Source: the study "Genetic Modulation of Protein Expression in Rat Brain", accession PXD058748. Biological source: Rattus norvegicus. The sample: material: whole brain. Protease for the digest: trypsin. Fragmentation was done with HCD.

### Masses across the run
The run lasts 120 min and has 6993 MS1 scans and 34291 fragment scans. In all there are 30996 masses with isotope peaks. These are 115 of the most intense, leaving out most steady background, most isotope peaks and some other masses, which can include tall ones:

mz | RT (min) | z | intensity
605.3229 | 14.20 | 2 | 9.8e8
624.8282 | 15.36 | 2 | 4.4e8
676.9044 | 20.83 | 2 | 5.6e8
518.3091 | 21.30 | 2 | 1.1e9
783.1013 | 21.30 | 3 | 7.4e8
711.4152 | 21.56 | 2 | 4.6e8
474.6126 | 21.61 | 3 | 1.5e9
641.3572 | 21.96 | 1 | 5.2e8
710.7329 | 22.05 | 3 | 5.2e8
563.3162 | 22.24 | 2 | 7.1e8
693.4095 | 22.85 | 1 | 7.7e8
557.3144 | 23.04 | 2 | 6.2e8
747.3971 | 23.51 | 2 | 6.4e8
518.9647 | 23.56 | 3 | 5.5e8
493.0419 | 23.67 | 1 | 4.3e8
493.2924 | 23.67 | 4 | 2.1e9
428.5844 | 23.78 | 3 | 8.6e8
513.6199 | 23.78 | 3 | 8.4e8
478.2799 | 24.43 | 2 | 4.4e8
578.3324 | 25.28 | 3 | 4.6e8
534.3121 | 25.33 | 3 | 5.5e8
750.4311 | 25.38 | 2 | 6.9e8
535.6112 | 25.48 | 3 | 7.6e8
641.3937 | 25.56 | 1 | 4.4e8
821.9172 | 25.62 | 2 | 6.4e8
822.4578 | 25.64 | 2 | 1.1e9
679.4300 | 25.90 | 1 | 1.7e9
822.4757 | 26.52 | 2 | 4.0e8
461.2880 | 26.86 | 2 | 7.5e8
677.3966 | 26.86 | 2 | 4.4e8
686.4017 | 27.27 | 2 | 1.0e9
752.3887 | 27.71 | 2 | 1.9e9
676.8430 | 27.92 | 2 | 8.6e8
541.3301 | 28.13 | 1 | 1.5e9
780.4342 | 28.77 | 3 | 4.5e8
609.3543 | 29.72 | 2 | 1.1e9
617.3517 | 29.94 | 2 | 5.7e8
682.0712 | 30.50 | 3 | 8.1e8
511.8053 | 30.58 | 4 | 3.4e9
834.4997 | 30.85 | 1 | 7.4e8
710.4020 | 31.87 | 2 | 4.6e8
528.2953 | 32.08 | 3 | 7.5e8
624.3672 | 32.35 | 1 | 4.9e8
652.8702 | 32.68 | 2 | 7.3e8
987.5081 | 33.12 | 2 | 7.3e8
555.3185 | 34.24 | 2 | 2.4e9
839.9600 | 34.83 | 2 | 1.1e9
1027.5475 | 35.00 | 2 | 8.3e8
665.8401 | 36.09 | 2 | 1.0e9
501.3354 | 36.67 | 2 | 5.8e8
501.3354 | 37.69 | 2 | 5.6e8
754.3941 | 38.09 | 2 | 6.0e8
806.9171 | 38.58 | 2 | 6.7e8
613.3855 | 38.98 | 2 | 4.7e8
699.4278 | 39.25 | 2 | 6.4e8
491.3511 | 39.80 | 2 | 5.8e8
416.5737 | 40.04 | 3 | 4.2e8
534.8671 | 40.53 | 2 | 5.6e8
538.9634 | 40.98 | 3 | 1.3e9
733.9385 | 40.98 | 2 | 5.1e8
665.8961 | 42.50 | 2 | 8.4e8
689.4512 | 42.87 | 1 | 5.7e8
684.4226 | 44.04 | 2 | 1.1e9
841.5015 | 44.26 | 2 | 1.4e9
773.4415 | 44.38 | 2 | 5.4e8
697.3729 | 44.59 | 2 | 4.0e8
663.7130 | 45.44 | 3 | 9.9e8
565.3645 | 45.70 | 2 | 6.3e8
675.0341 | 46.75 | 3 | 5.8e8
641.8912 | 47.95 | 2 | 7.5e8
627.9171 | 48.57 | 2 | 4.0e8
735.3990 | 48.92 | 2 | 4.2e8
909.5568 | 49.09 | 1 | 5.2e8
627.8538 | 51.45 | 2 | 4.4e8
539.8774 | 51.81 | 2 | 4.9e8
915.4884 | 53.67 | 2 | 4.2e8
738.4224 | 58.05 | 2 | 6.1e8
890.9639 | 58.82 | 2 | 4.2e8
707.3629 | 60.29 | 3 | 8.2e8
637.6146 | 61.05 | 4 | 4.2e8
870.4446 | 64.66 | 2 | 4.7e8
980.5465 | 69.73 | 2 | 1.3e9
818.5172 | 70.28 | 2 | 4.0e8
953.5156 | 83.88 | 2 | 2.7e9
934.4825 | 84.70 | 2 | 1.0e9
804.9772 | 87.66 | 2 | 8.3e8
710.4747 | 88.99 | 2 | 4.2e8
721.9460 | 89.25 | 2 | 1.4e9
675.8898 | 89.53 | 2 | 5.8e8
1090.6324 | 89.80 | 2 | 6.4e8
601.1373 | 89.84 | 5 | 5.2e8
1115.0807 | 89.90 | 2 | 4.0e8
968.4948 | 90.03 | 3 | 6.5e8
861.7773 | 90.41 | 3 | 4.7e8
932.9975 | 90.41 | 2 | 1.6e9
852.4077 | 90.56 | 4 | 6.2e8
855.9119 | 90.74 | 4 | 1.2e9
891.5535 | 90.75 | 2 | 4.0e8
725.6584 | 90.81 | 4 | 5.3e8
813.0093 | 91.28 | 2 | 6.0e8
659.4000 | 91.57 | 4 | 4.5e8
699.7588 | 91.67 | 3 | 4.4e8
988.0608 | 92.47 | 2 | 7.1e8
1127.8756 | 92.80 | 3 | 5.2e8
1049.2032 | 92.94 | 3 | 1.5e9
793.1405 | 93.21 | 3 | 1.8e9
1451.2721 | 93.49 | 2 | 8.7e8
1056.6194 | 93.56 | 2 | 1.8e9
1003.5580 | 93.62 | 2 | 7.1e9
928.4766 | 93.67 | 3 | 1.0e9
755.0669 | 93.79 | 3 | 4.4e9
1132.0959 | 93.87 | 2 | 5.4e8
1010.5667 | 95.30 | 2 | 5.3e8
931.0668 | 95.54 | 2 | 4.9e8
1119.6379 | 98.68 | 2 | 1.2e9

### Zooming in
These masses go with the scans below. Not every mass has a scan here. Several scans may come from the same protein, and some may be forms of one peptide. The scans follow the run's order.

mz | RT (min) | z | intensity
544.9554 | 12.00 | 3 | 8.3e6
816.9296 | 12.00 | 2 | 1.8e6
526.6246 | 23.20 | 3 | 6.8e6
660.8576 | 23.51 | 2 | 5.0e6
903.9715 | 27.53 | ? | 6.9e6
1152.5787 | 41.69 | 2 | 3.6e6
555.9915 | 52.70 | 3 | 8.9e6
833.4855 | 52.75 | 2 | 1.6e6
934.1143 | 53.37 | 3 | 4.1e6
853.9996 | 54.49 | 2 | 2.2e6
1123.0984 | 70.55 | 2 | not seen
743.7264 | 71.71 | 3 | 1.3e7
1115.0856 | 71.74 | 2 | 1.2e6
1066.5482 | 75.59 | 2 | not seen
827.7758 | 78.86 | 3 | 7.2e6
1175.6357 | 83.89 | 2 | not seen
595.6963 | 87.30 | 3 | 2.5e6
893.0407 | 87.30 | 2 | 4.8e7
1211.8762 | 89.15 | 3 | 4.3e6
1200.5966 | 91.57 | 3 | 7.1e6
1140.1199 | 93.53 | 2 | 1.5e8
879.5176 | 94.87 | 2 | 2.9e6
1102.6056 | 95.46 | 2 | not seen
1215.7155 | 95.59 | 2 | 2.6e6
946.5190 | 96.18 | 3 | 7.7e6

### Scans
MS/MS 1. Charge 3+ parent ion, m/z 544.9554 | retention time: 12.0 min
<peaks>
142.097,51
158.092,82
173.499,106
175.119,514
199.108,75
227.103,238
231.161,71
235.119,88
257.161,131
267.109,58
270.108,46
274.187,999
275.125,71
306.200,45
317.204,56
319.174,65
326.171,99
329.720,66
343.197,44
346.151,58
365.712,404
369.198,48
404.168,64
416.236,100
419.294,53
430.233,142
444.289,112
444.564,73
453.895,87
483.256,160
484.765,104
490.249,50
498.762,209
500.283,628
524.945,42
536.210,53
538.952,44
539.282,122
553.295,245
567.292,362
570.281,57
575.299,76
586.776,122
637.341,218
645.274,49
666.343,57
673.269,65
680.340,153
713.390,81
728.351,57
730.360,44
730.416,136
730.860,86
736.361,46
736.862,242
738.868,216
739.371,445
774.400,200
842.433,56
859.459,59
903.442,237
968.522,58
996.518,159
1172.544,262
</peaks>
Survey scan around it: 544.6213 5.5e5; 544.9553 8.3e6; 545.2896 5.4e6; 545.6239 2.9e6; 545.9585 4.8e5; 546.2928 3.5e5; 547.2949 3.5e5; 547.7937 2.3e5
Top candidate: [TMTpro]-RPGDEHHPEVR
Conf.: 99%
Other candidates: -
From: Phospholysine phosphohistidine inorganic pyrophosphate phosphatase (Lhpp, Q5I0D5)
Interpreted peaks: y1-NH3 (158.092); y1 (175.119); int. PE-CO (199.108); int. PE (227.103); b1²⁺ (231.161); int. HP (235.119); y2-NH3 (257.161); int. EH (267.109); int. PGD (270.108); y2 (274.187); int. HH (275.125); y5²⁺ (319.174); int. PEV (326.171); b4²⁺ (365.712); int. EHH (404.168); b5²⁺ (430.233); y4-NH3 (483.256); b6-NH3²⁺ (490.249); b6²⁺ (498.762); y4 (500.283); int. PGDEH (536.210); prec-H2O³⁺ (538.952); prec-NH3³⁺ (539.282); b7²⁺ (567.292); y10²⁺ (586.776); y5 (637.341); int. PGDEHH (673.269); b9²⁺ (680.340); b4-NH3 (713.390); b4 (730.416); y6 (774.400); b5-NH3 (842.433); b5 (859.459); y7 (903.442); a6 (968.522); b6 (996.518); y10 (1172.544)

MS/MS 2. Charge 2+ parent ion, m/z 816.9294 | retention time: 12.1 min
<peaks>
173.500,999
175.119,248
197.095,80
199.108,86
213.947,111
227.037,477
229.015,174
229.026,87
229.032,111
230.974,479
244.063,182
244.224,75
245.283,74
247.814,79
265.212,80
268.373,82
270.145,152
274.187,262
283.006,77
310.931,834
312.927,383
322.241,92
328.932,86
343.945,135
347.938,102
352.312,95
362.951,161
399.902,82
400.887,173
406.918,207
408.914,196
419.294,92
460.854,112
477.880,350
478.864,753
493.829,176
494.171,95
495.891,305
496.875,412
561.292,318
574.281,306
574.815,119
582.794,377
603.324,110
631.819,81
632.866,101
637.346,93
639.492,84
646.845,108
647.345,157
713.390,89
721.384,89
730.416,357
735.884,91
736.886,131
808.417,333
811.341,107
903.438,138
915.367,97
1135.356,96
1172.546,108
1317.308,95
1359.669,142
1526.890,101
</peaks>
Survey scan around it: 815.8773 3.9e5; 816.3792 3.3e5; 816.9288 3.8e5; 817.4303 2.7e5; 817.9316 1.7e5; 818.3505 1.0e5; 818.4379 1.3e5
Same neutral mass as scan 1, at another charge and at about the same time. Shared peaks include that scan's b4, y1, y2, y5, y7 and y10.
Top candidate: [TMTpro]-RPGDEHHPEVR
Conf.: 90%
Other candidates: -
From: Phospholysine phosphohistidine inorganic pyrophosphate phosphatase (Lhpp, Q5I0D5)
Interpreted peaks: y1 (175.119); y2 (274.187); y5 (637.346); b4-NH3 (713.390); b4 (730.416); prec-NH3²⁺ (808.417); y7 (903.438); y10 (1172.546); b9 (1359.669)

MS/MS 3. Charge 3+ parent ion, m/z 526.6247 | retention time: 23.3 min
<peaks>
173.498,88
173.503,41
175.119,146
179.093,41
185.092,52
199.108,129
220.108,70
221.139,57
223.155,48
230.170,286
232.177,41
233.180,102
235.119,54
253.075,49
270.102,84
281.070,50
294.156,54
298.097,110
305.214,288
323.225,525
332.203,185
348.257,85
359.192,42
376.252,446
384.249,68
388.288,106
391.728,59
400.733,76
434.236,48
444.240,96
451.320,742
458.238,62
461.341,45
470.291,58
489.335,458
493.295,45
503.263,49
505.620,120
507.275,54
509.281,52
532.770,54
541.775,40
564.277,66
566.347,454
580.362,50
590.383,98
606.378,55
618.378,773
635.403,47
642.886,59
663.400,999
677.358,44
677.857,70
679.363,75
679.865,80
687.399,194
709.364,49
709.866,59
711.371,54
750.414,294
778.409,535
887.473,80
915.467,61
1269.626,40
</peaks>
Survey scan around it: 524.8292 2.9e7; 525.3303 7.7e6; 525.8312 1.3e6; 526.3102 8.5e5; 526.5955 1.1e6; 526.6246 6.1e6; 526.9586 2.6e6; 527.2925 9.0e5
Top candidate: [TMTpro]-ALEC[Carbamidomethyl]HPDK[TMTpro]
Conf.: 99%
Other candidates: -
From: DnaJ homolog subfamily C member 12 (Dnajc12, Q925T0)
Interpreted peaks: int. HP (235.119); int. C[Carbamidomethyl]H-CO (270.102); int. C[Carbamidomethyl]H (298.097); tag ion (305.214); y3²⁺ (332.203); a1 (348.257); b1 (376.252); y4-H2O²⁺ (391.728); y4²⁺ (400.733); y1 (451.320); b5²⁺ (458.238); a2 (461.341); b2 (489.335); b7²⁺ (564.277); y2 (566.347); a3 (590.383); b3 (618.378); y3 (663.400); a4 (750.414); b4 (778.409); a5 (887.473); b5 (915.467)

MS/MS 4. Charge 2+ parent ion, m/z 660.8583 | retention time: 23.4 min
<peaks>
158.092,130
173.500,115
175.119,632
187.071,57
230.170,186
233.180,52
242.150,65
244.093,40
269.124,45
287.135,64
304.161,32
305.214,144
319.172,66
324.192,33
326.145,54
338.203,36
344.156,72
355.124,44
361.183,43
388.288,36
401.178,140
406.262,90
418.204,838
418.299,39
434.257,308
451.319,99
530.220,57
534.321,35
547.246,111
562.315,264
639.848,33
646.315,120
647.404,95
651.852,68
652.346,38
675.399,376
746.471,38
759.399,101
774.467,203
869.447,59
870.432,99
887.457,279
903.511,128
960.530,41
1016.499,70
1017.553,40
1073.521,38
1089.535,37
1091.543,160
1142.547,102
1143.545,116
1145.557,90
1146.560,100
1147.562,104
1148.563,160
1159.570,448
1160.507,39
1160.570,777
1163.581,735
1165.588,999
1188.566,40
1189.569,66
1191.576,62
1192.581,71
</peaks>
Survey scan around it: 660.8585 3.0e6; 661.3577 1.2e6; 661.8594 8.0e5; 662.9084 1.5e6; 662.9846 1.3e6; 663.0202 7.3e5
Top candidate: [TMTpro]-EQLVEGGER
Conf.: 99%
Other candidates: -
From: Vezatin (Vezt, Q5XI52)
Interpreted peaks: y1-NH3 (158.092); y1 (175.119); int. EG (187.071); int. QL (242.150); int. EGG (244.093); y2-NH3 (287.135); y2 (304.161); tag ion (305.214); y3-NH3 (344.156); y3 (361.183); y4-NH3 (401.178); a1 (406.262); y4 (418.204); b1 (434.257); y5-NH3 (530.220); a2 (534.321); y5 (547.246); b2 (562.315); y6 (646.315); a3 (647.404); prec-H2O²⁺ (651.852); prec-NH3²⁺ (652.346); b3 (675.399); a4 (746.471); y7 (759.399); b4 (774.467); y8-H2O (869.447); y8-NH3 (870.432); y8 (887.457); b5 (903.511); b6 (960.530); b7 (1017.553)

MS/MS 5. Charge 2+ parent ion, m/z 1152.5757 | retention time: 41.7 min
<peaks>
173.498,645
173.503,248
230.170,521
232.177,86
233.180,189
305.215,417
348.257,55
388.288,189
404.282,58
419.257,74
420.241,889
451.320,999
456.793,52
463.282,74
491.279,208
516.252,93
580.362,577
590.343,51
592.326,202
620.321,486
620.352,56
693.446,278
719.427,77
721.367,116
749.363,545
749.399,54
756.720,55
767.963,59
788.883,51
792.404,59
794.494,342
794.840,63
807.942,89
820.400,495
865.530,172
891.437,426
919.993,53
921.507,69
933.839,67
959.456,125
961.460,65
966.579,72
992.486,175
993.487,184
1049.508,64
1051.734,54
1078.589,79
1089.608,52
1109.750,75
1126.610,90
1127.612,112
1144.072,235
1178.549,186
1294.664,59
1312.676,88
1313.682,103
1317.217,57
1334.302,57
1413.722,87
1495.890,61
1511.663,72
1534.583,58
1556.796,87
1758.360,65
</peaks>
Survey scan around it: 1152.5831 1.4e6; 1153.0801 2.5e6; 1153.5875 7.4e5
Top candidate: [TMTpro]-DAEEAATGEC[Carbamidomethyl]TATLEK[TMTpro]
Conf.: 99%
Other candidates: -
From: Kininogen-1 (Kng1, P08934)
Interpreted peaks: tag ion (305.215); b1 (420.241); y1 (451.320); a2 (463.282); b2 (491.279); y2 (580.362); a3 (592.326); b3 (620.321); y3 (693.446); a4 (721.367); b4 (749.363); a5 (792.404); y4 (794.494); b5 (820.400); y5 (865.530); b6 (891.437); y6 (966.579); b7 (992.486); b7 M+1 (993.487); b8 (1049.508); y7 (1126.610); y7 M+1 (1127.612); prec-NH3²⁺ (1144.072); b9 (1178.549); y9-H2O (1294.664); y9 (1312.676); y9 M+1 (1313.682); y10 (1413.722)

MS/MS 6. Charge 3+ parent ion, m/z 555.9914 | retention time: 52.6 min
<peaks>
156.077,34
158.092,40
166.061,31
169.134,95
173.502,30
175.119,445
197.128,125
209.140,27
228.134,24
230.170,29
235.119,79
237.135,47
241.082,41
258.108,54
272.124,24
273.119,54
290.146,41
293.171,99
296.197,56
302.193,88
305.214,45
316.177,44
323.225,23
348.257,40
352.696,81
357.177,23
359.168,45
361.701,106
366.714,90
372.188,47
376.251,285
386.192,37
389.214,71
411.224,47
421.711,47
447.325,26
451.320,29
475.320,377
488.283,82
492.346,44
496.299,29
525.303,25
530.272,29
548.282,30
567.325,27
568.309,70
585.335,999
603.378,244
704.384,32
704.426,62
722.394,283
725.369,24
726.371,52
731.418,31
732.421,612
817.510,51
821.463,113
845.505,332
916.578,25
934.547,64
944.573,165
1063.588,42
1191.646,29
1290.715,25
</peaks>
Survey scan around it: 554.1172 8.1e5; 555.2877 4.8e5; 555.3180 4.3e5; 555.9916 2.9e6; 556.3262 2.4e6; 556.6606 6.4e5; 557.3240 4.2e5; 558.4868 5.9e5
Top candidate: [TMTpro]-AVQELVHPVVDR
Conf.: 99%
Other candidates: -
From: CCR4-NOT transcription complex, subunit 1 (Cnot1, G3V7M0)
Interpreted peaks: y1-NH3 (158.092); int. PV-CO (169.134); y1 (175.119); int. PV (197.128); int. VH-CO (209.140); int. VQ (228.134); int. HP (235.119); int. VH (237.135); int. QE (258.108); y2-NH3 (273.119); y2 (290.146); y5²⁺ (293.171); int. PVV (296.197); tag ion (305.214); a1 (348.257); y6-H2O²⁺ (352.696); int. VQE (357.177); y6²⁺ (361.701); y3-NH3 (372.188); b1 (376.251); y3 (389.214); int. PVVD (411.224); a2 (447.325); b2 (475.320); y4 (488.283); y5-H2O (567.325); y5-NH3 (568.309); y5 (585.335); b3 (603.378); y6-H2O (704.384); a4 (704.426); y6 (722.394); b4 (732.421); a5 (817.510); y7 (821.463); b5 (845.505); a6 (916.578); y8 (934.547); b6 (944.573); y9 (1063.588); y10 (1191.646); y11 (1290.715)

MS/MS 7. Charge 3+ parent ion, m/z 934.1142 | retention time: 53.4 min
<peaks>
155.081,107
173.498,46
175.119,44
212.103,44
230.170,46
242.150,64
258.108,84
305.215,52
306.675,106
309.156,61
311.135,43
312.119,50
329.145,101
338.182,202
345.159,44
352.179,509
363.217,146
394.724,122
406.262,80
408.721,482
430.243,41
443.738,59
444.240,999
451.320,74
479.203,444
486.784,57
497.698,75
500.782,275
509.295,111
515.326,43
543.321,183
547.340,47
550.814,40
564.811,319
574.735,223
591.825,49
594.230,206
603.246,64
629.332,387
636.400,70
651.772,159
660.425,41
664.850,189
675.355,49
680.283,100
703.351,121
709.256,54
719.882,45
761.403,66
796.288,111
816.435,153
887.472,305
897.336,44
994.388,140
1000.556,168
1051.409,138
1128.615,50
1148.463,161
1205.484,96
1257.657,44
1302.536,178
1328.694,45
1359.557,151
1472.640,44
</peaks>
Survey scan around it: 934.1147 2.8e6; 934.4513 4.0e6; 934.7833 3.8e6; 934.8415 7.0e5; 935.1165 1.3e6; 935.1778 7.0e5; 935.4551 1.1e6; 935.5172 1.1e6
Top candidate: [TMTpro]-THC[Carbamidomethyl]LALQEALGPGPGPTSDDGC[Carbamidomethyl]SR
Conf.: 99%
Other candidates: -
From: PNKD metallo-beta-lactamase domain containing (Pnkd, D3ZXB0)
Interpreted peaks: int. GP (155.081); y1 (175.119); int. GPG (212.103); int. LQ (242.150); int. QE (258.108); tag ion (305.215); int. GPGP (309.156); int. QEA-H2O (311.135); int. QEA (329.145); int. C[Carbamidomethyl]LA (345.159); b3²⁺ (352.179); b1 (406.262); b4²⁺ (408.721); b5²⁺ (444.240); y4 (479.203); y9²⁺ (497.698); b6²⁺ (500.782); a2 (515.326); b2 (543.321); b7²⁺ (564.811); y11²⁺ (574.735); y5 (594.230); y12²⁺ (603.246); b8²⁺ (629.332); y13²⁺ (651.772); b9²⁺ (664.850); a3 (675.355); y14²⁺ (680.283); b3 (703.351); y6 (709.256); y7 (796.288); b4 (816.435); b5 (887.472); y8 (897.336); y9 (994.388); b6 (1000.556); y10 (1051.409); b7 (1128.615); y11 (1148.463); y12 (1205.484); b8 (1257.657); y13 (1302.536); b9 (1328.694); y14 (1359.557); y15 (1472.640)

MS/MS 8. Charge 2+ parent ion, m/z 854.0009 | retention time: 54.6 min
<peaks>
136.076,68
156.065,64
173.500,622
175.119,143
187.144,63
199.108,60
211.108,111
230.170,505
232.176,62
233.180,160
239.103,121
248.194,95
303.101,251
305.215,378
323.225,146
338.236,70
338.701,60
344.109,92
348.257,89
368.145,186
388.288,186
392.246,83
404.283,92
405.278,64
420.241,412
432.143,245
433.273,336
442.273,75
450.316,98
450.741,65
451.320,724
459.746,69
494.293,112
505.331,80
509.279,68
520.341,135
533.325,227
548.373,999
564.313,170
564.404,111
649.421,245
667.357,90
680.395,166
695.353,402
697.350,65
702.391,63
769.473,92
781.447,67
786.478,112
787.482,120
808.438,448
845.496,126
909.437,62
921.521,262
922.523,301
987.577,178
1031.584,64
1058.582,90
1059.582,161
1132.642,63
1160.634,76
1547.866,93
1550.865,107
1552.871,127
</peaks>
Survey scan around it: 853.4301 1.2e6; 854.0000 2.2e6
Top candidate: [TMTpro]-QMMLIHTPK[TMTpro]
Conf.: 99%
Other candidates: -
From: ATP synthase F(0) complex subunit a (Mt-atp6, P05504)
Interpreted peaks: tag ion (305.215); a1 (405.278); b1 (433.273); y1 (451.320); y2 (548.373); b2 (564.313); y3 (649.421); a3 (667.357); b3 (695.353); y4 (786.478); b4 (808.438); b5 (921.521); b5 M+1 (922.523); b6 (1058.582)

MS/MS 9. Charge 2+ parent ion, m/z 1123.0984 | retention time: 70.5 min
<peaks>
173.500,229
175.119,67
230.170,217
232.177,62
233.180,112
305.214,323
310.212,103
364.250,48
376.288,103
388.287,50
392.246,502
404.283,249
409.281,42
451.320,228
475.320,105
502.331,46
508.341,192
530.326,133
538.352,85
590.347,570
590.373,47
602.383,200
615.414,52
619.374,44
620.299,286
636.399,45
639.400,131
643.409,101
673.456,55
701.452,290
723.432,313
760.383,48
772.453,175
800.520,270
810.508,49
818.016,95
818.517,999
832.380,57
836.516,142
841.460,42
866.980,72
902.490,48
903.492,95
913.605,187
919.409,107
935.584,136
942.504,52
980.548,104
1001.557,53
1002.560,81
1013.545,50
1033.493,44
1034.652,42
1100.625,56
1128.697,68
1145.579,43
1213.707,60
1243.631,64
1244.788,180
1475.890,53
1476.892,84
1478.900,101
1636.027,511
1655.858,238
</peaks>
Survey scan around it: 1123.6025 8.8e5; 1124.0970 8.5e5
Top candidate: [TMTpro]-VADPSQVVLLSPDSSEAAR
Conf.: 98%
Other candidates: -
From: Sperm-associated antigen 1 (Spag1, Q5U2X2)
Interpreted peaks: y1 (175.119); tag ion (305.214); a1 (376.288); b1 (404.283); b2 (475.320); b3 (590.347); y6 (620.299); y8 (832.380); b6 (902.490); y9 (919.409); b7 (1001.557); b8 (1100.625); y11 (1145.579); b9 (1213.707); y16 (1655.858)
Likely also present: [TMTpro]-PQLEMVTEATSDTSK[TMTpro], 2+, precursor 1123.10. Ions: y1 (451.320); b2 (530.326); y2 (538.352); y3 (639.400); b3 (643.409); b4 (772.453); y5 (841.460); b5 (903.492); y6 (942.504); b6 (1002.560); y7 (1013.545); y9 (1243.631)

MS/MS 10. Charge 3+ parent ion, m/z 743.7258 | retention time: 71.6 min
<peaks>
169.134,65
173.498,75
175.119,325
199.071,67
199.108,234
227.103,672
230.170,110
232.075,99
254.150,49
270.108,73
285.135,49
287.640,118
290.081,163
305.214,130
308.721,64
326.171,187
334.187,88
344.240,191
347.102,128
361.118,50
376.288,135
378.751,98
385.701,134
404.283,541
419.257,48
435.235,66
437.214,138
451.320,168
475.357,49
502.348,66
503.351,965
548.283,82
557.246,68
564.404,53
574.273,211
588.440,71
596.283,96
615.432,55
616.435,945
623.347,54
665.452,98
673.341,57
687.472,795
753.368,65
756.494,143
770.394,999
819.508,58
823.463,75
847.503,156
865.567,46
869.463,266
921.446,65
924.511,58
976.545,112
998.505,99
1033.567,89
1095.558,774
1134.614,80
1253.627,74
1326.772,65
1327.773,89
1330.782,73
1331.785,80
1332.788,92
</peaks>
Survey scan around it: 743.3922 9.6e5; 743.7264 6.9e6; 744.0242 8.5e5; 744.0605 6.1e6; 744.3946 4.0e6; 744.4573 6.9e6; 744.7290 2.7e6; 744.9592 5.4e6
Top candidate: [TMTpro]-VVIAC[Carbamidomethyl]EGTPEVPVHFDR
Conf.: 99%
Other candidates: -
From: Ribonuclease 4 (Rnase4, O55004)
Interpreted peaks: y1 (175.119); int. TP (199.108); int. PE (227.103); int. AC[Carbamidomethyl] (232.075); int. HF (285.135); y4²⁺ (287.640); int. C[Carbamidomethyl]E (290.081); tag ion (305.214); int. PEV (326.171); int. PVH (334.187); int. C[Carbamidomethyl]EG (347.102); int. AC[Carbamidomethyl]E (361.118); a1 (376.288); y6²⁺ (385.701); b1 (404.283); y7²⁺ (435.235); y3 (437.214); a2 (475.357); b2 (503.351); y9²⁺ (548.283); y4-NH3 (557.246); y4 (574.273); a3 (588.440); int. PVHFD (596.283); b3 (616.435); y5 (673.341); b4 (687.472); y6-NH3 (753.368); y6 (770.394); a5 (819.508); b5 (847.503); y7 (869.463); b6 (976.545); y8 (998.505); b7 (1033.567); y9 (1095.558); b8 (1134.614); y11 (1253.627)

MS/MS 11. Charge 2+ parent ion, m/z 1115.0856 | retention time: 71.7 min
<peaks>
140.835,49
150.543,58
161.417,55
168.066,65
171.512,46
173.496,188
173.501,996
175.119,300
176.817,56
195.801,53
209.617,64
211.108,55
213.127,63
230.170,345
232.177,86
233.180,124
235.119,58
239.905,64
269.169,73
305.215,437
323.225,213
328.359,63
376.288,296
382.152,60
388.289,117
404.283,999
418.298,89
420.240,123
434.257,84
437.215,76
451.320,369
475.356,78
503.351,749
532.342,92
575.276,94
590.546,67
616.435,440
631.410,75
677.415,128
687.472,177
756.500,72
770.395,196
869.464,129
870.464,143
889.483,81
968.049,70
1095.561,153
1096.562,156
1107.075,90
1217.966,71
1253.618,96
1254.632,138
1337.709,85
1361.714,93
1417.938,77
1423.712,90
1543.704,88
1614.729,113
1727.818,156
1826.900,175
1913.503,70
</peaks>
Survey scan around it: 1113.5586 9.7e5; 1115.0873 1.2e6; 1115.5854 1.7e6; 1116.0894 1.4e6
Same neutral mass as scan 10, in a different charge state and at about the same time. The peaks in common include scan 10's b3, b4, y1, y3, y6, y7, y9 and y11.
Top candidate: [TMTpro]-VVIAC[Carbamidomethyl]EGTPEVPVHFDR
Conf.: 99%
Other candidates: -
From: Ribonuclease 4 (Rnase4, O55004)
Interpreted peaks: y1 (175.119); tag ion (305.215); a1 (376.288); b1 (404.283); y3 (437.215); a2 (475.356); b2 (503.351); b3 (616.435); b4 (687.472); y6 (770.395); y7 (869.464); y7 M+1 (870.464); y9 (1095.561); y9 M+1 (1096.562); y11 (1253.618)

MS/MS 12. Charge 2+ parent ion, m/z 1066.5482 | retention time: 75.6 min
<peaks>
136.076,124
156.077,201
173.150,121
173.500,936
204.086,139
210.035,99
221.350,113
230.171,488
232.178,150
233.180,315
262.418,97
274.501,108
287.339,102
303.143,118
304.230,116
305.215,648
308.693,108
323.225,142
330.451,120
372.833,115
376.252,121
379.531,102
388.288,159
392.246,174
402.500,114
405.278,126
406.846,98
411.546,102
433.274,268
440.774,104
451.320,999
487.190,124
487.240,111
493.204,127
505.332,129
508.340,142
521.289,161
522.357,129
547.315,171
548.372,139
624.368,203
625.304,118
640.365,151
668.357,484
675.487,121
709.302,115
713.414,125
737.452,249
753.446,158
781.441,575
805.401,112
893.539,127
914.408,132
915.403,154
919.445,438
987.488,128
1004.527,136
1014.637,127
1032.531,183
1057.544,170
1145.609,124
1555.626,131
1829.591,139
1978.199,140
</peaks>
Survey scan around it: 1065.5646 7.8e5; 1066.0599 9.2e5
Top candidate: [TMTpro]-QNEENILNC[Carbamidomethyl]FDK[TMTpro]
Conf.: 99%
Other candidates: -
From: Pre-mRNA-processing factor 39 (Prpf39, D4A5S9)
Interpreted peaks: tag ion (305.215); a1 (405.278); b1 (433.274); y1 (451.320); b2 (547.315); y3 (713.414); b4 (805.401); b5 (919.445); y5 (987.488); a6 (1004.527); b6 (1032.531); prec-H2O²⁺ (1057.544); b7 (1145.609)

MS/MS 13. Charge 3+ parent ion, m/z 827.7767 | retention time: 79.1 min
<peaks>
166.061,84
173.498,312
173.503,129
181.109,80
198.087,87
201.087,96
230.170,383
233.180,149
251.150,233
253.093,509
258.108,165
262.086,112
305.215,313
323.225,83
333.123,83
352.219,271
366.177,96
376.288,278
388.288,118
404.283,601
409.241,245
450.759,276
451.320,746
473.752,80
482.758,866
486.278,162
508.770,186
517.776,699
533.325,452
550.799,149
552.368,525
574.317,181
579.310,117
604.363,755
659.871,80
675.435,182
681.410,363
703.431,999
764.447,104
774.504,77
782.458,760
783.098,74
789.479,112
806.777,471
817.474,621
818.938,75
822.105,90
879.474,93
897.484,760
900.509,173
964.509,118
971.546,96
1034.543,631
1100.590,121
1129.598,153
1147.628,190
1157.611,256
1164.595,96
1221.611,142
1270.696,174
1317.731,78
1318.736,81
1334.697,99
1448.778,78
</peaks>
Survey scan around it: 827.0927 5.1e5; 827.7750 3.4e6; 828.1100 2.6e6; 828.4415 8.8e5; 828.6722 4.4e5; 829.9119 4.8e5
Top candidate: [TMTpro]-VEAVNM[Oxidation]AEGIIHDTETK[TMTpro]
Conf.: 99%
Other candidates: -
From: Stress-70 protein, mitochondrial (Hspa9, P48721)
Interpreted peaks: int. EA (201.087); int. IH (251.150); int. HD (253.093); int. AEG (258.108); int. NM[Oxidation] (262.086); tag ion (305.215); int. NM[Oxidation]A (333.123); int. IHD (366.177); a1 (376.288); b1 (404.283); y1 (451.320); y6-H2O²⁺ (508.770); y6²⁺ (517.776); b2 (533.325); y2 (552.368); y7²⁺ (574.317); b3 (604.363); a4 (675.435); y3 (681.410); b4 (703.431); y4-H2O (764.447); y4 (782.458); a5 (789.479); b5 (817.474); prec-NH3³⁺ (822.105); y5-H2O (879.474); y5 (897.484); b6-CH4SO (900.509); b6 (964.509); b7-CH4SO (971.546); y6 (1034.543); b8-CH4SO (1100.590); y7 (1147.628); b9-CH4SO (1157.611); b8 (1164.595); b9 (1221.611); b10-CH4SO (1270.696); y9 (1317.731); y9 M+1 (1318.736); b10 (1334.697)

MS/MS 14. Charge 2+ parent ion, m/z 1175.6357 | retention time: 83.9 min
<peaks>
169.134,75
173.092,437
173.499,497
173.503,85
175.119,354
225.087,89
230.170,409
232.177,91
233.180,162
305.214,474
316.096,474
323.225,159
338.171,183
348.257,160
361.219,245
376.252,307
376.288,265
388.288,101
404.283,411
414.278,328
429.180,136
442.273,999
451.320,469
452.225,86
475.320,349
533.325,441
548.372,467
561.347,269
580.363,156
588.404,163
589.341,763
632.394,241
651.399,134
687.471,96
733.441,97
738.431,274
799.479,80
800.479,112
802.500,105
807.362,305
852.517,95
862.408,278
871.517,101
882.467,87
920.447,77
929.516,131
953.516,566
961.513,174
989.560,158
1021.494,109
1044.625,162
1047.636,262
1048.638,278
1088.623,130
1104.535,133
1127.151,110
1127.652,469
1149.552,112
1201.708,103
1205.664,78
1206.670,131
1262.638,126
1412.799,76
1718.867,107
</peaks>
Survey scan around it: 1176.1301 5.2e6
Top candidate: [TMTpro]-VEVTQQVLQTLPEENYR
Conf.: 99%
Other candidates: -
From: Rho GTPase activating protein 1 (Arhgap1, A0A0G2JYR5)
Interpreted peaks: y1 (175.119); tag ion (305.214); a1 (376.288); b1 (404.283); y3 (452.225); b2 (533.325); b3 (632.394); b4 (733.441); y6 (807.362); y7 (920.447); b6 (989.560); y8 (1021.494); b7 (1088.623); y9 (1149.552); b8 (1201.708); y10 (1262.638); b10-H2O (1412.799); y14 (1718.867)

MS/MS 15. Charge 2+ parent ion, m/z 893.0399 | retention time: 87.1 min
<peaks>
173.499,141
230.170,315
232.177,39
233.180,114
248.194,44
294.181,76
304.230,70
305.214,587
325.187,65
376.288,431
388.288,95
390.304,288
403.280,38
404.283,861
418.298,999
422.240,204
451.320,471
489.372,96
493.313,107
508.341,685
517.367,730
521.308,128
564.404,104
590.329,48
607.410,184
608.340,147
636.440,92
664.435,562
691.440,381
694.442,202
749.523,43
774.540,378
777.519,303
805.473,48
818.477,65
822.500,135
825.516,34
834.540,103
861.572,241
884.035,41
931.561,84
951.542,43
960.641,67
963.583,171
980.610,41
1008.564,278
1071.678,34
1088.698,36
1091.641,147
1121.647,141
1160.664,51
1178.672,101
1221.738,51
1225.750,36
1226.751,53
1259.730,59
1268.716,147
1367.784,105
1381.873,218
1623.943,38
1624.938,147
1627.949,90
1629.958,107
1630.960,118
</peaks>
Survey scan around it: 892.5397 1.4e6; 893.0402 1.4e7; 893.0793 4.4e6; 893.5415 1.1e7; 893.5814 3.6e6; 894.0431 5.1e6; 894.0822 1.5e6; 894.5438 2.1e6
Top candidate: [TMTpro]-LVFLGEQSVGK[TMTpro]
Conf.: 99%
Other candidates: -
From: Ras-related protein Rab-6A (Rab6a, Q9WVB1)
Interpreted peaks: tag ion (305.214); a1 (390.304); b1 (418.298); y1 (451.320); a2 (489.372); y2 (508.341); b2 (517.367); y3 (607.410); a3 (636.440); b3 (664.435); y4 (694.442); a4 (749.523); b4 (777.519); y5-NH3 (805.473); y5 (822.500); b5 (834.540); prec-H2O²⁺ (884.035); y6 (951.542); b6 (963.583); y7 (1008.564); b7 (1091.641); y8 (1121.647); b8-H2O (1160.664); b8 (1178.672); b9-H2O (1259.730); y9 (1268.716); y10 (1367.784)
Likely also present: [TMTpro]-VPPVQVSPLIK[TMTpro], 2+, precursor 893.08. Ions: y2 (564.404); y4 (774.540); b5 (825.516); y5 (861.572); y6 (960.641); y7 (1088.698); y10 (1381.873)

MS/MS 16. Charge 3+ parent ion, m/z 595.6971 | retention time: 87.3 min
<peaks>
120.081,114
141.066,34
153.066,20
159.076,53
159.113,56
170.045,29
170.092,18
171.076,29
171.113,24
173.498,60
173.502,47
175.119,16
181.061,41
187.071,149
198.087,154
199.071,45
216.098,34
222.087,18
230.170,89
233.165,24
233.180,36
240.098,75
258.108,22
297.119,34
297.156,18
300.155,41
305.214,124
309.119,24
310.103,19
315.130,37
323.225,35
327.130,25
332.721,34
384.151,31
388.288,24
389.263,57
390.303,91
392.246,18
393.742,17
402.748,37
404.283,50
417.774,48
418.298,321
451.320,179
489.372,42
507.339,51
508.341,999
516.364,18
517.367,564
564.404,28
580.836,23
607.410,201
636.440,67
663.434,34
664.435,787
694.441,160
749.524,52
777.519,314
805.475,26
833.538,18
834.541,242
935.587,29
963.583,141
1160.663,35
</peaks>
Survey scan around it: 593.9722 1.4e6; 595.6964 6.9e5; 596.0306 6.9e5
The same neutral mass as scan 15, at another charge and at about the same time. Recurring here: that scan's b3, b4, b5, b6, y1, y2, y3 and y4.
Top candidate: [TMTpro]-LVFLGEQSVGK[TMTpro]
Conf.: 99%
Other candidates: -
From: Ras-related protein Rab-6A (Rab6a, Q9WVB1)
Interpreted peaks: imm(F) (120.081); int. GE-CO (159.076); int. LG (171.113); int. GE (187.071); int. QS-H2O (198.087); int. QS (216.098); int. EQ-H2O (240.098); int. EQ (258.108); int. GEQ-H2O (297.119); int. LGE (300.155); tag ion (305.214); int. GEQ (315.130); a1 (390.303); y5-H2O²⁺ (402.748); b1 (418.298); y1 (451.320); a2 (489.372); y2 (508.341); b2 (517.367); y3 (607.410); a3 (636.440); b3 (664.435); y4 (694.441); a4 (749.524); b4 (777.519); y5-NH3 (805.475); b5 (834.541); a6 (935.587); b6 (963.583); b8-H2O (1160.663)

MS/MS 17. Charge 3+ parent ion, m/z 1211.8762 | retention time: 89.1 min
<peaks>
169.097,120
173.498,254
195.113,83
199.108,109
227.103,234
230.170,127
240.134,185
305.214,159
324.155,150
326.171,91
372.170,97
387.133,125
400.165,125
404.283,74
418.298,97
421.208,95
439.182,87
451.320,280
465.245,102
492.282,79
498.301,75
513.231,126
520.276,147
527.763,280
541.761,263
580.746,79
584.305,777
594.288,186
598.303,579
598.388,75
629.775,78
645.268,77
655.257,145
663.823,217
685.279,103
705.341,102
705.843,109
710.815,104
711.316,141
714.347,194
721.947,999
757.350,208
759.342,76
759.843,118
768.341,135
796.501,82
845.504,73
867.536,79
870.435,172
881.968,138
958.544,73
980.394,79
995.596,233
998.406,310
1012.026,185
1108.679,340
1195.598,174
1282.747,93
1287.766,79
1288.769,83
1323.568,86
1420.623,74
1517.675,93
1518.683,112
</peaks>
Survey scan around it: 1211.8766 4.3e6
Top candidate: [TMTpro]-C[Carbamidomethyl]EYLM[Oxidation]ELMTPAAC[Carbamidomethyl]PEPPPEVPTDGDHDEL
Conf.: 45%
Other candidates: [TMTpro]-C[Carbamidomethyl]EYLMELM[Oxidation]TPAAC[Carbamidomethyl]PEPPPEVPTDGDHDEL, 45%
The doubt is over which residue is modified.
From: Glucosidase 2 subunit beta (Prkcsh, F7EM53)
Interpreted peaks under the best match: tag ion (305.214); b1 (465.245); y4 (513.231); b2 (594.288); y6 (685.279); y13²⁺ (710.815); y13²⁺ M+1 (711.316); b3 (757.350); y14²⁺ (759.342); y14²⁺ M+1 (759.843); b4 (870.435); y9-H2O (980.394); y9 (998.406); b7-CH4SO (1195.598); y12 (1323.568); y13 (1420.623); y14 (1517.675); y14 M+1 (1518.683)

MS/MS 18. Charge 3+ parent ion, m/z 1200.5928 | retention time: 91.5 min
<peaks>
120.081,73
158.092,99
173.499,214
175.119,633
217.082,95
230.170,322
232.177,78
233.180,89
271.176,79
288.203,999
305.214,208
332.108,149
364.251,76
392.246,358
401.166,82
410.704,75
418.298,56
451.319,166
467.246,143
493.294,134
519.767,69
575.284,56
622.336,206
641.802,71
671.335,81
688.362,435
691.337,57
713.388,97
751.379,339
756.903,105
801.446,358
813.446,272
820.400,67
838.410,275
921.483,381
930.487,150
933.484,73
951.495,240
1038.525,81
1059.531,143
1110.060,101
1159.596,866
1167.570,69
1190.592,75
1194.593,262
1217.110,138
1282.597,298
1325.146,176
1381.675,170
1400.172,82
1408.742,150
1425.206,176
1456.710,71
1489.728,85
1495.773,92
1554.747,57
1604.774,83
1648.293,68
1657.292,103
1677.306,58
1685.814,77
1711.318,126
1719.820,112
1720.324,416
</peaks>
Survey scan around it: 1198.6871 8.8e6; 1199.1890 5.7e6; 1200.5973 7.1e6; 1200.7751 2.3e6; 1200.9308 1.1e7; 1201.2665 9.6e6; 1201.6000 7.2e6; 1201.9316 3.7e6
Top candidate: [TMTpro]-STEESLSEDVFTESELSPIREELPSSELR
Conf.: 99%
Other candidates: -
From: Oxidation resistance protein 1 (Oxr1, Q4V8B0)
Interpreted peaks: imm(F) (120.081); y1-NH3 (158.092); y1 (175.119); int. ES (217.082); y2-NH3 (271.176); y2 (288.203); tag ion (305.214); int. SED (332.108); a1 (364.251); b1 (392.246); int. PSSE (401.166); b2 (493.294); b3 (622.336); y6-NH3 (671.335); y6 (688.362); y12²⁺ (713.388); b4 (751.379); y13²⁺ (756.903); y7 (801.446); y14²⁺ (813.446); b5-H2O (820.400); b5 (838.410); y16²⁺ (921.483); y8 (930.487); b6-H2O (933.484); b6 (951.495); b7 (1038.525); y9 (1059.531); y19²⁺ (1110.060); y20²⁺ (1159.596); b8 (1167.570); prec-H2O³⁺ (1194.593); y21²⁺ (1217.110); b9 (1282.597); y23²⁺ (1325.146); b10 (1381.675); b22²⁺ (1400.172); y12-NH3 (1408.742); y25²⁺ (1425.206); b23²⁺ (1456.710); y26²⁺ (1489.728); y13-NH3 (1495.773); y28²⁺ (1604.774); b27-NH3²⁺ (1648.293)

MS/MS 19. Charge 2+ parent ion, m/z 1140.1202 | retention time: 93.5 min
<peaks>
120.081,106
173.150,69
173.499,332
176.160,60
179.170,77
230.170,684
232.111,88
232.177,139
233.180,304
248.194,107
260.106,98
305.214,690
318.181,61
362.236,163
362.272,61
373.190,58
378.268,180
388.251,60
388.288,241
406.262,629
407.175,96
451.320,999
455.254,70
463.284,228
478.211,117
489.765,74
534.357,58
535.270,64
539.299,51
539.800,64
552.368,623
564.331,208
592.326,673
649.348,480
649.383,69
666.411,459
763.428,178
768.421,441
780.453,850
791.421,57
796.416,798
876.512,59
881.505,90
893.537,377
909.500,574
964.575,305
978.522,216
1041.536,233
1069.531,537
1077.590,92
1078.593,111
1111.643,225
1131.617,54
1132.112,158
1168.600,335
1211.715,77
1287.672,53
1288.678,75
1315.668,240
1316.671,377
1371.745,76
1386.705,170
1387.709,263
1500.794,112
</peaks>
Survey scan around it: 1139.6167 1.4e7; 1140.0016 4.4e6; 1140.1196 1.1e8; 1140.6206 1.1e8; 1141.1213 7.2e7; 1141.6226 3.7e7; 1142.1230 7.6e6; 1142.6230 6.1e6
Top candidate: [TMTpro]-TGEGFLC[Carbamidomethyl]VFAINNTK[TMTpro]
Conf.: 99%
Other candidates: -
From: GTPase KRas (Kras, P08644) (or a close relative)
Interpreted peaks: imm(F) (120.081); int. C[Carbamidomethyl]V-CO (232.111); int. C[Carbamidomethyl]V (260.106); tag ion (305.214); int. GFL (318.181); int. LC[Carbamidomethyl]V (373.190); a1 (378.268); b1 (406.262); int. C[Carbamidomethyl]VF (407.175); y1 (451.320); b2 (463.284); int. GFLC[Carbamidomethyl] (478.211); y2-H2O (534.357); y2 (552.368); a3 (564.331); b3 (592.326); b4 (649.348); y3-NH3 (649.383); y3 (666.411); y4-NH3 (763.428); a5 (768.421); y4 (780.453); b5 (796.416); y5-NH3 (876.512); a6 (881.505); y5 (893.537); b6 (909.500); y6 (964.575); a7 (1041.536); b7 (1069.531); y7 (1111.643); prec-NH3²⁺ (1131.617); b8 (1168.600); a9 (1287.672); a9 M+1 (1288.678); b9 (1315.668); b9 M+1 (1316.671); b10 (1386.705); b10 M+1 (1387.709)

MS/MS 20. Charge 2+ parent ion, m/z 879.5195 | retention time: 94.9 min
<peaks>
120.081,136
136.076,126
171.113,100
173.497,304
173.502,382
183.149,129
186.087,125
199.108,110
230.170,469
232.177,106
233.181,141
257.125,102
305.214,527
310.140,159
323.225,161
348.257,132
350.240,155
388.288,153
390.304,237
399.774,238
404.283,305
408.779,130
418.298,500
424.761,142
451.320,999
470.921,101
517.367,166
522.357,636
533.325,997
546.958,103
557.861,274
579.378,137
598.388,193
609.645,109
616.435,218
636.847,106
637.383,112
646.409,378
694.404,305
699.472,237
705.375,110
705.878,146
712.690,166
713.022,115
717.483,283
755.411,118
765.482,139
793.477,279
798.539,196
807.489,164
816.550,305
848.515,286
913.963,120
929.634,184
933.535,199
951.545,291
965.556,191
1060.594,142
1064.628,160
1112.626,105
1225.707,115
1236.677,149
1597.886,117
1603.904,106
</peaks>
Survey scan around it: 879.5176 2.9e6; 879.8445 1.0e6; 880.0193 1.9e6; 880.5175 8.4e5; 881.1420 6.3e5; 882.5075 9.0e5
Top candidate: [TMTpro]-LDLFSALGDAK[TMTpro]
Conf.: 99%
Other candidates: -
From: Macoilin (Maco1, Q4V7D3)
Interpreted peaks: imm(F) (120.081); int. LG (171.113); tag ion (305.214); a1 (390.304); b1 (418.298); y1 (451.320); y2 (522.357); b2 (533.325); y3 (637.383); b3 (646.409); y4 (694.404); a4 (765.482); b4 (793.477); y5 (807.489); b6-H2O (933.535); b6 (951.545); y7 (965.556); b7 (1064.628); y8 (1112.626); y9 (1225.707); b9 (1236.677)

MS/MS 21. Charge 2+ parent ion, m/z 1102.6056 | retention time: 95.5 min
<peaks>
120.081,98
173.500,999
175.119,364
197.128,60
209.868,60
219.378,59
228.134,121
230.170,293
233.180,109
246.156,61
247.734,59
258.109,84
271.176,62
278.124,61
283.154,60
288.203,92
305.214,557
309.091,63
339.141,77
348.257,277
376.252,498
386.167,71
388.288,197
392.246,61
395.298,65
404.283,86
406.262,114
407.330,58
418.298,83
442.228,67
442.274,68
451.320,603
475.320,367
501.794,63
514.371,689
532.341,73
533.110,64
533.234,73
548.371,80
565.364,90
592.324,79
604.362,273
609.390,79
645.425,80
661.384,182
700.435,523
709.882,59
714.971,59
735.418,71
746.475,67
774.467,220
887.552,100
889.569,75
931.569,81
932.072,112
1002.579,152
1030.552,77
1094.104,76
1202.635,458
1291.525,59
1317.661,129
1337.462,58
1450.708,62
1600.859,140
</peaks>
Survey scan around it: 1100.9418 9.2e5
Top candidate: [TMTpro]-AVEGLLDATSGADADLLLR
Conf.: 99%
Other candidates: -
From: CCR4-NOT transcription complex, subunit 1 (Cnot1, G3V7M0)
Interpreted peaks: y1 (175.119); int. ADA (258.109); y2-NH3 (271.176); y2 (288.203); tag ion (305.214); a1 (348.257); b1 (376.252); b2 (475.320); y4 (514.371); b3 (604.362); b4 (661.384); y6 (700.435); a5 (746.475); b5 (774.467); b6 (887.552); b7 (1002.579); y10 (1030.552); prec-NH3²⁺ (1094.104); y12 (1202.635); y13 (1317.661); y16 (1600.859)

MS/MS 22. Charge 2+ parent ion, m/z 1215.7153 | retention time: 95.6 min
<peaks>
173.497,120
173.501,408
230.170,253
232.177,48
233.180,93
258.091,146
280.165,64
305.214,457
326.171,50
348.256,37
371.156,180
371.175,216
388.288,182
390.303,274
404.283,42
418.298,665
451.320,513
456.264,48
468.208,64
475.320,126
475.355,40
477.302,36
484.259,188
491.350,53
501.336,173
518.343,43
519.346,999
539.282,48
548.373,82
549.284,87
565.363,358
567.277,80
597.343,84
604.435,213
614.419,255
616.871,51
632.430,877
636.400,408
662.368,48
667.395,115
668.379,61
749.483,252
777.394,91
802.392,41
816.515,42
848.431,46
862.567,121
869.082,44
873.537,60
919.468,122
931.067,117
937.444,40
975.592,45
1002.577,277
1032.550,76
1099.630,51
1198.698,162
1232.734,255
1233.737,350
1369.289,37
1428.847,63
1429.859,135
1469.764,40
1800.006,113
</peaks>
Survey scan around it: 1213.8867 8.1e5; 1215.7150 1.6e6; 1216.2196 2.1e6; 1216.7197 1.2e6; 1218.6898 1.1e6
Top candidate: [TMTpro]-LTLPSGEPVPC[Carbamidomethyl]LLLANK[TMTpro]
Conf.: 99%
Other candidates: -
From: Ras-related protein Rab-7L1 (Rab29, Q63481)
Interpreted peaks: int. PC[Carbamidomethyl] (258.091); tag ion (305.214); int. EPV (326.171); int. PSGE (371.156); int. PC[Carbamidomethyl]L (371.175); a1 (390.303); b1 (418.298); y1 (451.320); int. PSGEP (468.208); int. PC[Carbamidomethyl]LL (484.259); a2 (491.350); b2-H2O (501.336); b2 (519.346); y2 (565.363); int. PSGEPV (567.277); int. PC[Carbamidomethyl]LLL (597.343); a3 (604.435); b3-H2O (614.419); y8²⁺ (616.871); b3 (632.430); y3 (636.400); int. PC[Carbamidomethyl]LLLA (668.379); y4 (749.483); b5 (816.515); y5 (862.567); b6 (873.537); b7 (1002.577); b8 (1099.630); b9 (1198.698); y8 (1232.734); y8 M+1 (1233.737); y10 (1428.847)

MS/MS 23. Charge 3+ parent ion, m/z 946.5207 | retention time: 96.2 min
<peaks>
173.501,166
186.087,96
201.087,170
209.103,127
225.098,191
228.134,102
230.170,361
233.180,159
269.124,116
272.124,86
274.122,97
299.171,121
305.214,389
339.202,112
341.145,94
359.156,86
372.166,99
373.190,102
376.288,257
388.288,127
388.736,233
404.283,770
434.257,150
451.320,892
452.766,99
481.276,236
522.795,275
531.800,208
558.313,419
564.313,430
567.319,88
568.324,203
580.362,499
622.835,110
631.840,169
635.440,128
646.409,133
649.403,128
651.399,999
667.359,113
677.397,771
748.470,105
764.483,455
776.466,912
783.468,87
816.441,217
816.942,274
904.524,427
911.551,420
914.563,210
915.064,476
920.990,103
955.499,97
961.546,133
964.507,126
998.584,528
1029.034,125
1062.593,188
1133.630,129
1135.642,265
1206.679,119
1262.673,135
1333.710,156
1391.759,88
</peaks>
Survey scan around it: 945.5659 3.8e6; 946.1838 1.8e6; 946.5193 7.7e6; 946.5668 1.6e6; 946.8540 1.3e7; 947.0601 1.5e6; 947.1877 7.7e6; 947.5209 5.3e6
Top candidate: [TMTpro]-VC[Carbamidomethyl]LVQGTAEALNAAHSFIAEK[TMTpro]
Conf.: 99%
Other candidates: -
From: a variant or close relative of RNA-binding protein Nova-1 (Nova1, Q80WA4)
Interpreted peaks: int. QG (186.087); int. AE (201.087); int. AH (209.103); int. HS (225.098); int. VQ (228.134); int. AEA (272.124); int. C[Carbamidomethyl]L (274.122); int. ALN (299.171); tag ion (305.214); int. GTAE (359.156); int. HSF (372.166); int. C[Carbamidomethyl]LV (373.190); a1 (376.288); b1 (404.283); y1 (451.320); b2 (564.313); y7²⁺ (568.324); y2 (580.362); a3 (649.403); y3 (651.399); b3 (677.397); a4 (748.470); y4 (764.483); b4 (776.466); b5 (904.524); y5 (911.551); b16-NH3²⁺ (955.499); b6 (961.546); y6 (998.584); b17-NH3²⁺ (1029.034); b7 (1062.593); b8 (1133.630); y7 (1135.642); y8 (1206.679); b9 (1262.673); b10 (1333.710); y10 (1391.759)

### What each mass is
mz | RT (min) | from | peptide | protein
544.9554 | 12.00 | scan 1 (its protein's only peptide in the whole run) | [TMTpro]-RPGDEHHPEVR | Lhpp (rests on one peptide)
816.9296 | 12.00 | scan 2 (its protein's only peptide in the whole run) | [TMTpro]-RPGDEHHPEVR | Lhpp (rests on one peptide)
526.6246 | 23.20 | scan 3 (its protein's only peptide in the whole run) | [TMTpro]-ALEC[Carbamidomethyl]HPDK[TMTpro] | Dnajc12 (rests on one peptide)
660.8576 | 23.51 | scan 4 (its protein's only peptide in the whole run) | [TMTpro]-EQLVEGGER | Vezt (rests on one peptide)
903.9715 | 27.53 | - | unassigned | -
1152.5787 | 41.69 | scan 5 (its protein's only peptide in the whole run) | [TMTpro]-DAEEAATGEC[Carbamidomethyl]TATLEK[TMTpro] | Kng1 (rests on one peptide)
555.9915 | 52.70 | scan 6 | [TMTpro]-AVQELVHPVVDR | Cnot1
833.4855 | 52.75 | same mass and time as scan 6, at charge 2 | [TMTpro]-AVQELVHPVVDR | Cnot1
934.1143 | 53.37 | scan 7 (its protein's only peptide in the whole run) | [TMTpro]-THC[Carbamidomethyl]LALQEALGPGPGPTSDDGC[Carbamidomethyl]SR | Pnkd (rests on one peptide)
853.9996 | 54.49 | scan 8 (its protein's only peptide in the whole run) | [TMTpro]-QMMLIHTPK[TMTpro] | Mt-atp6 (rests on one peptide)
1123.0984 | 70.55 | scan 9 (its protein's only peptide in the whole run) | [TMTpro]-VADPSQVVLLSPDSSEAAR | Spag1 (rests on one peptide)
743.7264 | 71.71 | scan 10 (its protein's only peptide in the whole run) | [TMTpro]-VVIAC[Carbamidomethyl]EGTPEVPVHFDR | Rnase4 (rests on one peptide)
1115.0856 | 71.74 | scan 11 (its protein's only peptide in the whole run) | [TMTpro]-VVIAC[Carbamidomethyl]EGTPEVPVHFDR | Rnase4 (rests on one peptide)
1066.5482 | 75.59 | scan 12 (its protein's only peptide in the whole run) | [TMTpro]-QNEENILNC[Carbamidomethyl]FDK[TMTpro] | Prpf39 (rests on one peptide)
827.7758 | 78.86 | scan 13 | [TMTpro]-VEAVNM[Oxidation]AEGIIHDTETK[TMTpro] | Hspa9
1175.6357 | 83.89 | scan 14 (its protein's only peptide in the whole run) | [TMTpro]-VEVTQQVLQTLPEENYR | Arhgap1 (rests on one peptide)
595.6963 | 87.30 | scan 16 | [TMTpro]-LVFLGEQSVGK[TMTpro] | Rab6a
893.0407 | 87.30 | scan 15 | [TMTpro]-LVFLGEQSVGK[TMTpro] | Rab6a
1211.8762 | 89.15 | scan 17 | [TMTpro]-C[Carbamidomethyl]EYLM[Oxidation]ELMTPAAC[Carbamidomethyl]PEPPPEVPTDGDHDEL (site uncertain) | Prkcsh
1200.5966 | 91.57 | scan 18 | [TMTpro]-STEESLSEDVFTESELSPIREELPSSELR | Oxr1
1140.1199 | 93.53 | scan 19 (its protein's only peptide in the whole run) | [TMTpro]-TGEGFLC[Carbamidomethyl]VFAINNTK[TMTpro] | Kras (or a close relative) (rests on one peptide)
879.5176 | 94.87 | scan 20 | [TMTpro]-LDLFSALGDAK[TMTpro] | Maco1
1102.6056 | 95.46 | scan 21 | [TMTpro]-AVEGLLDATSGADADLLLR | Cnot1
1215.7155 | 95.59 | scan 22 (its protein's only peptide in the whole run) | [TMTpro]-LTLPSGEPVPC[Carbamidomethyl]LLLANK[TMTpro] | Rab29 (rests on one peptide)
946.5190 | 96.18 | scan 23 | [TMTpro]-VC[Carbamidomethyl]LVQGTAEALNAAHSFIAEK[TMTpro] | a variant or close relative of Nova1

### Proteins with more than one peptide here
- Scans 6 and 21: 2 peptides of CCR4-NOT transcription complex, subunit 1 (Cnot1, G3V7M0). These scans cover residues 1400-1411 and 1665-1683 of its 2376 residues.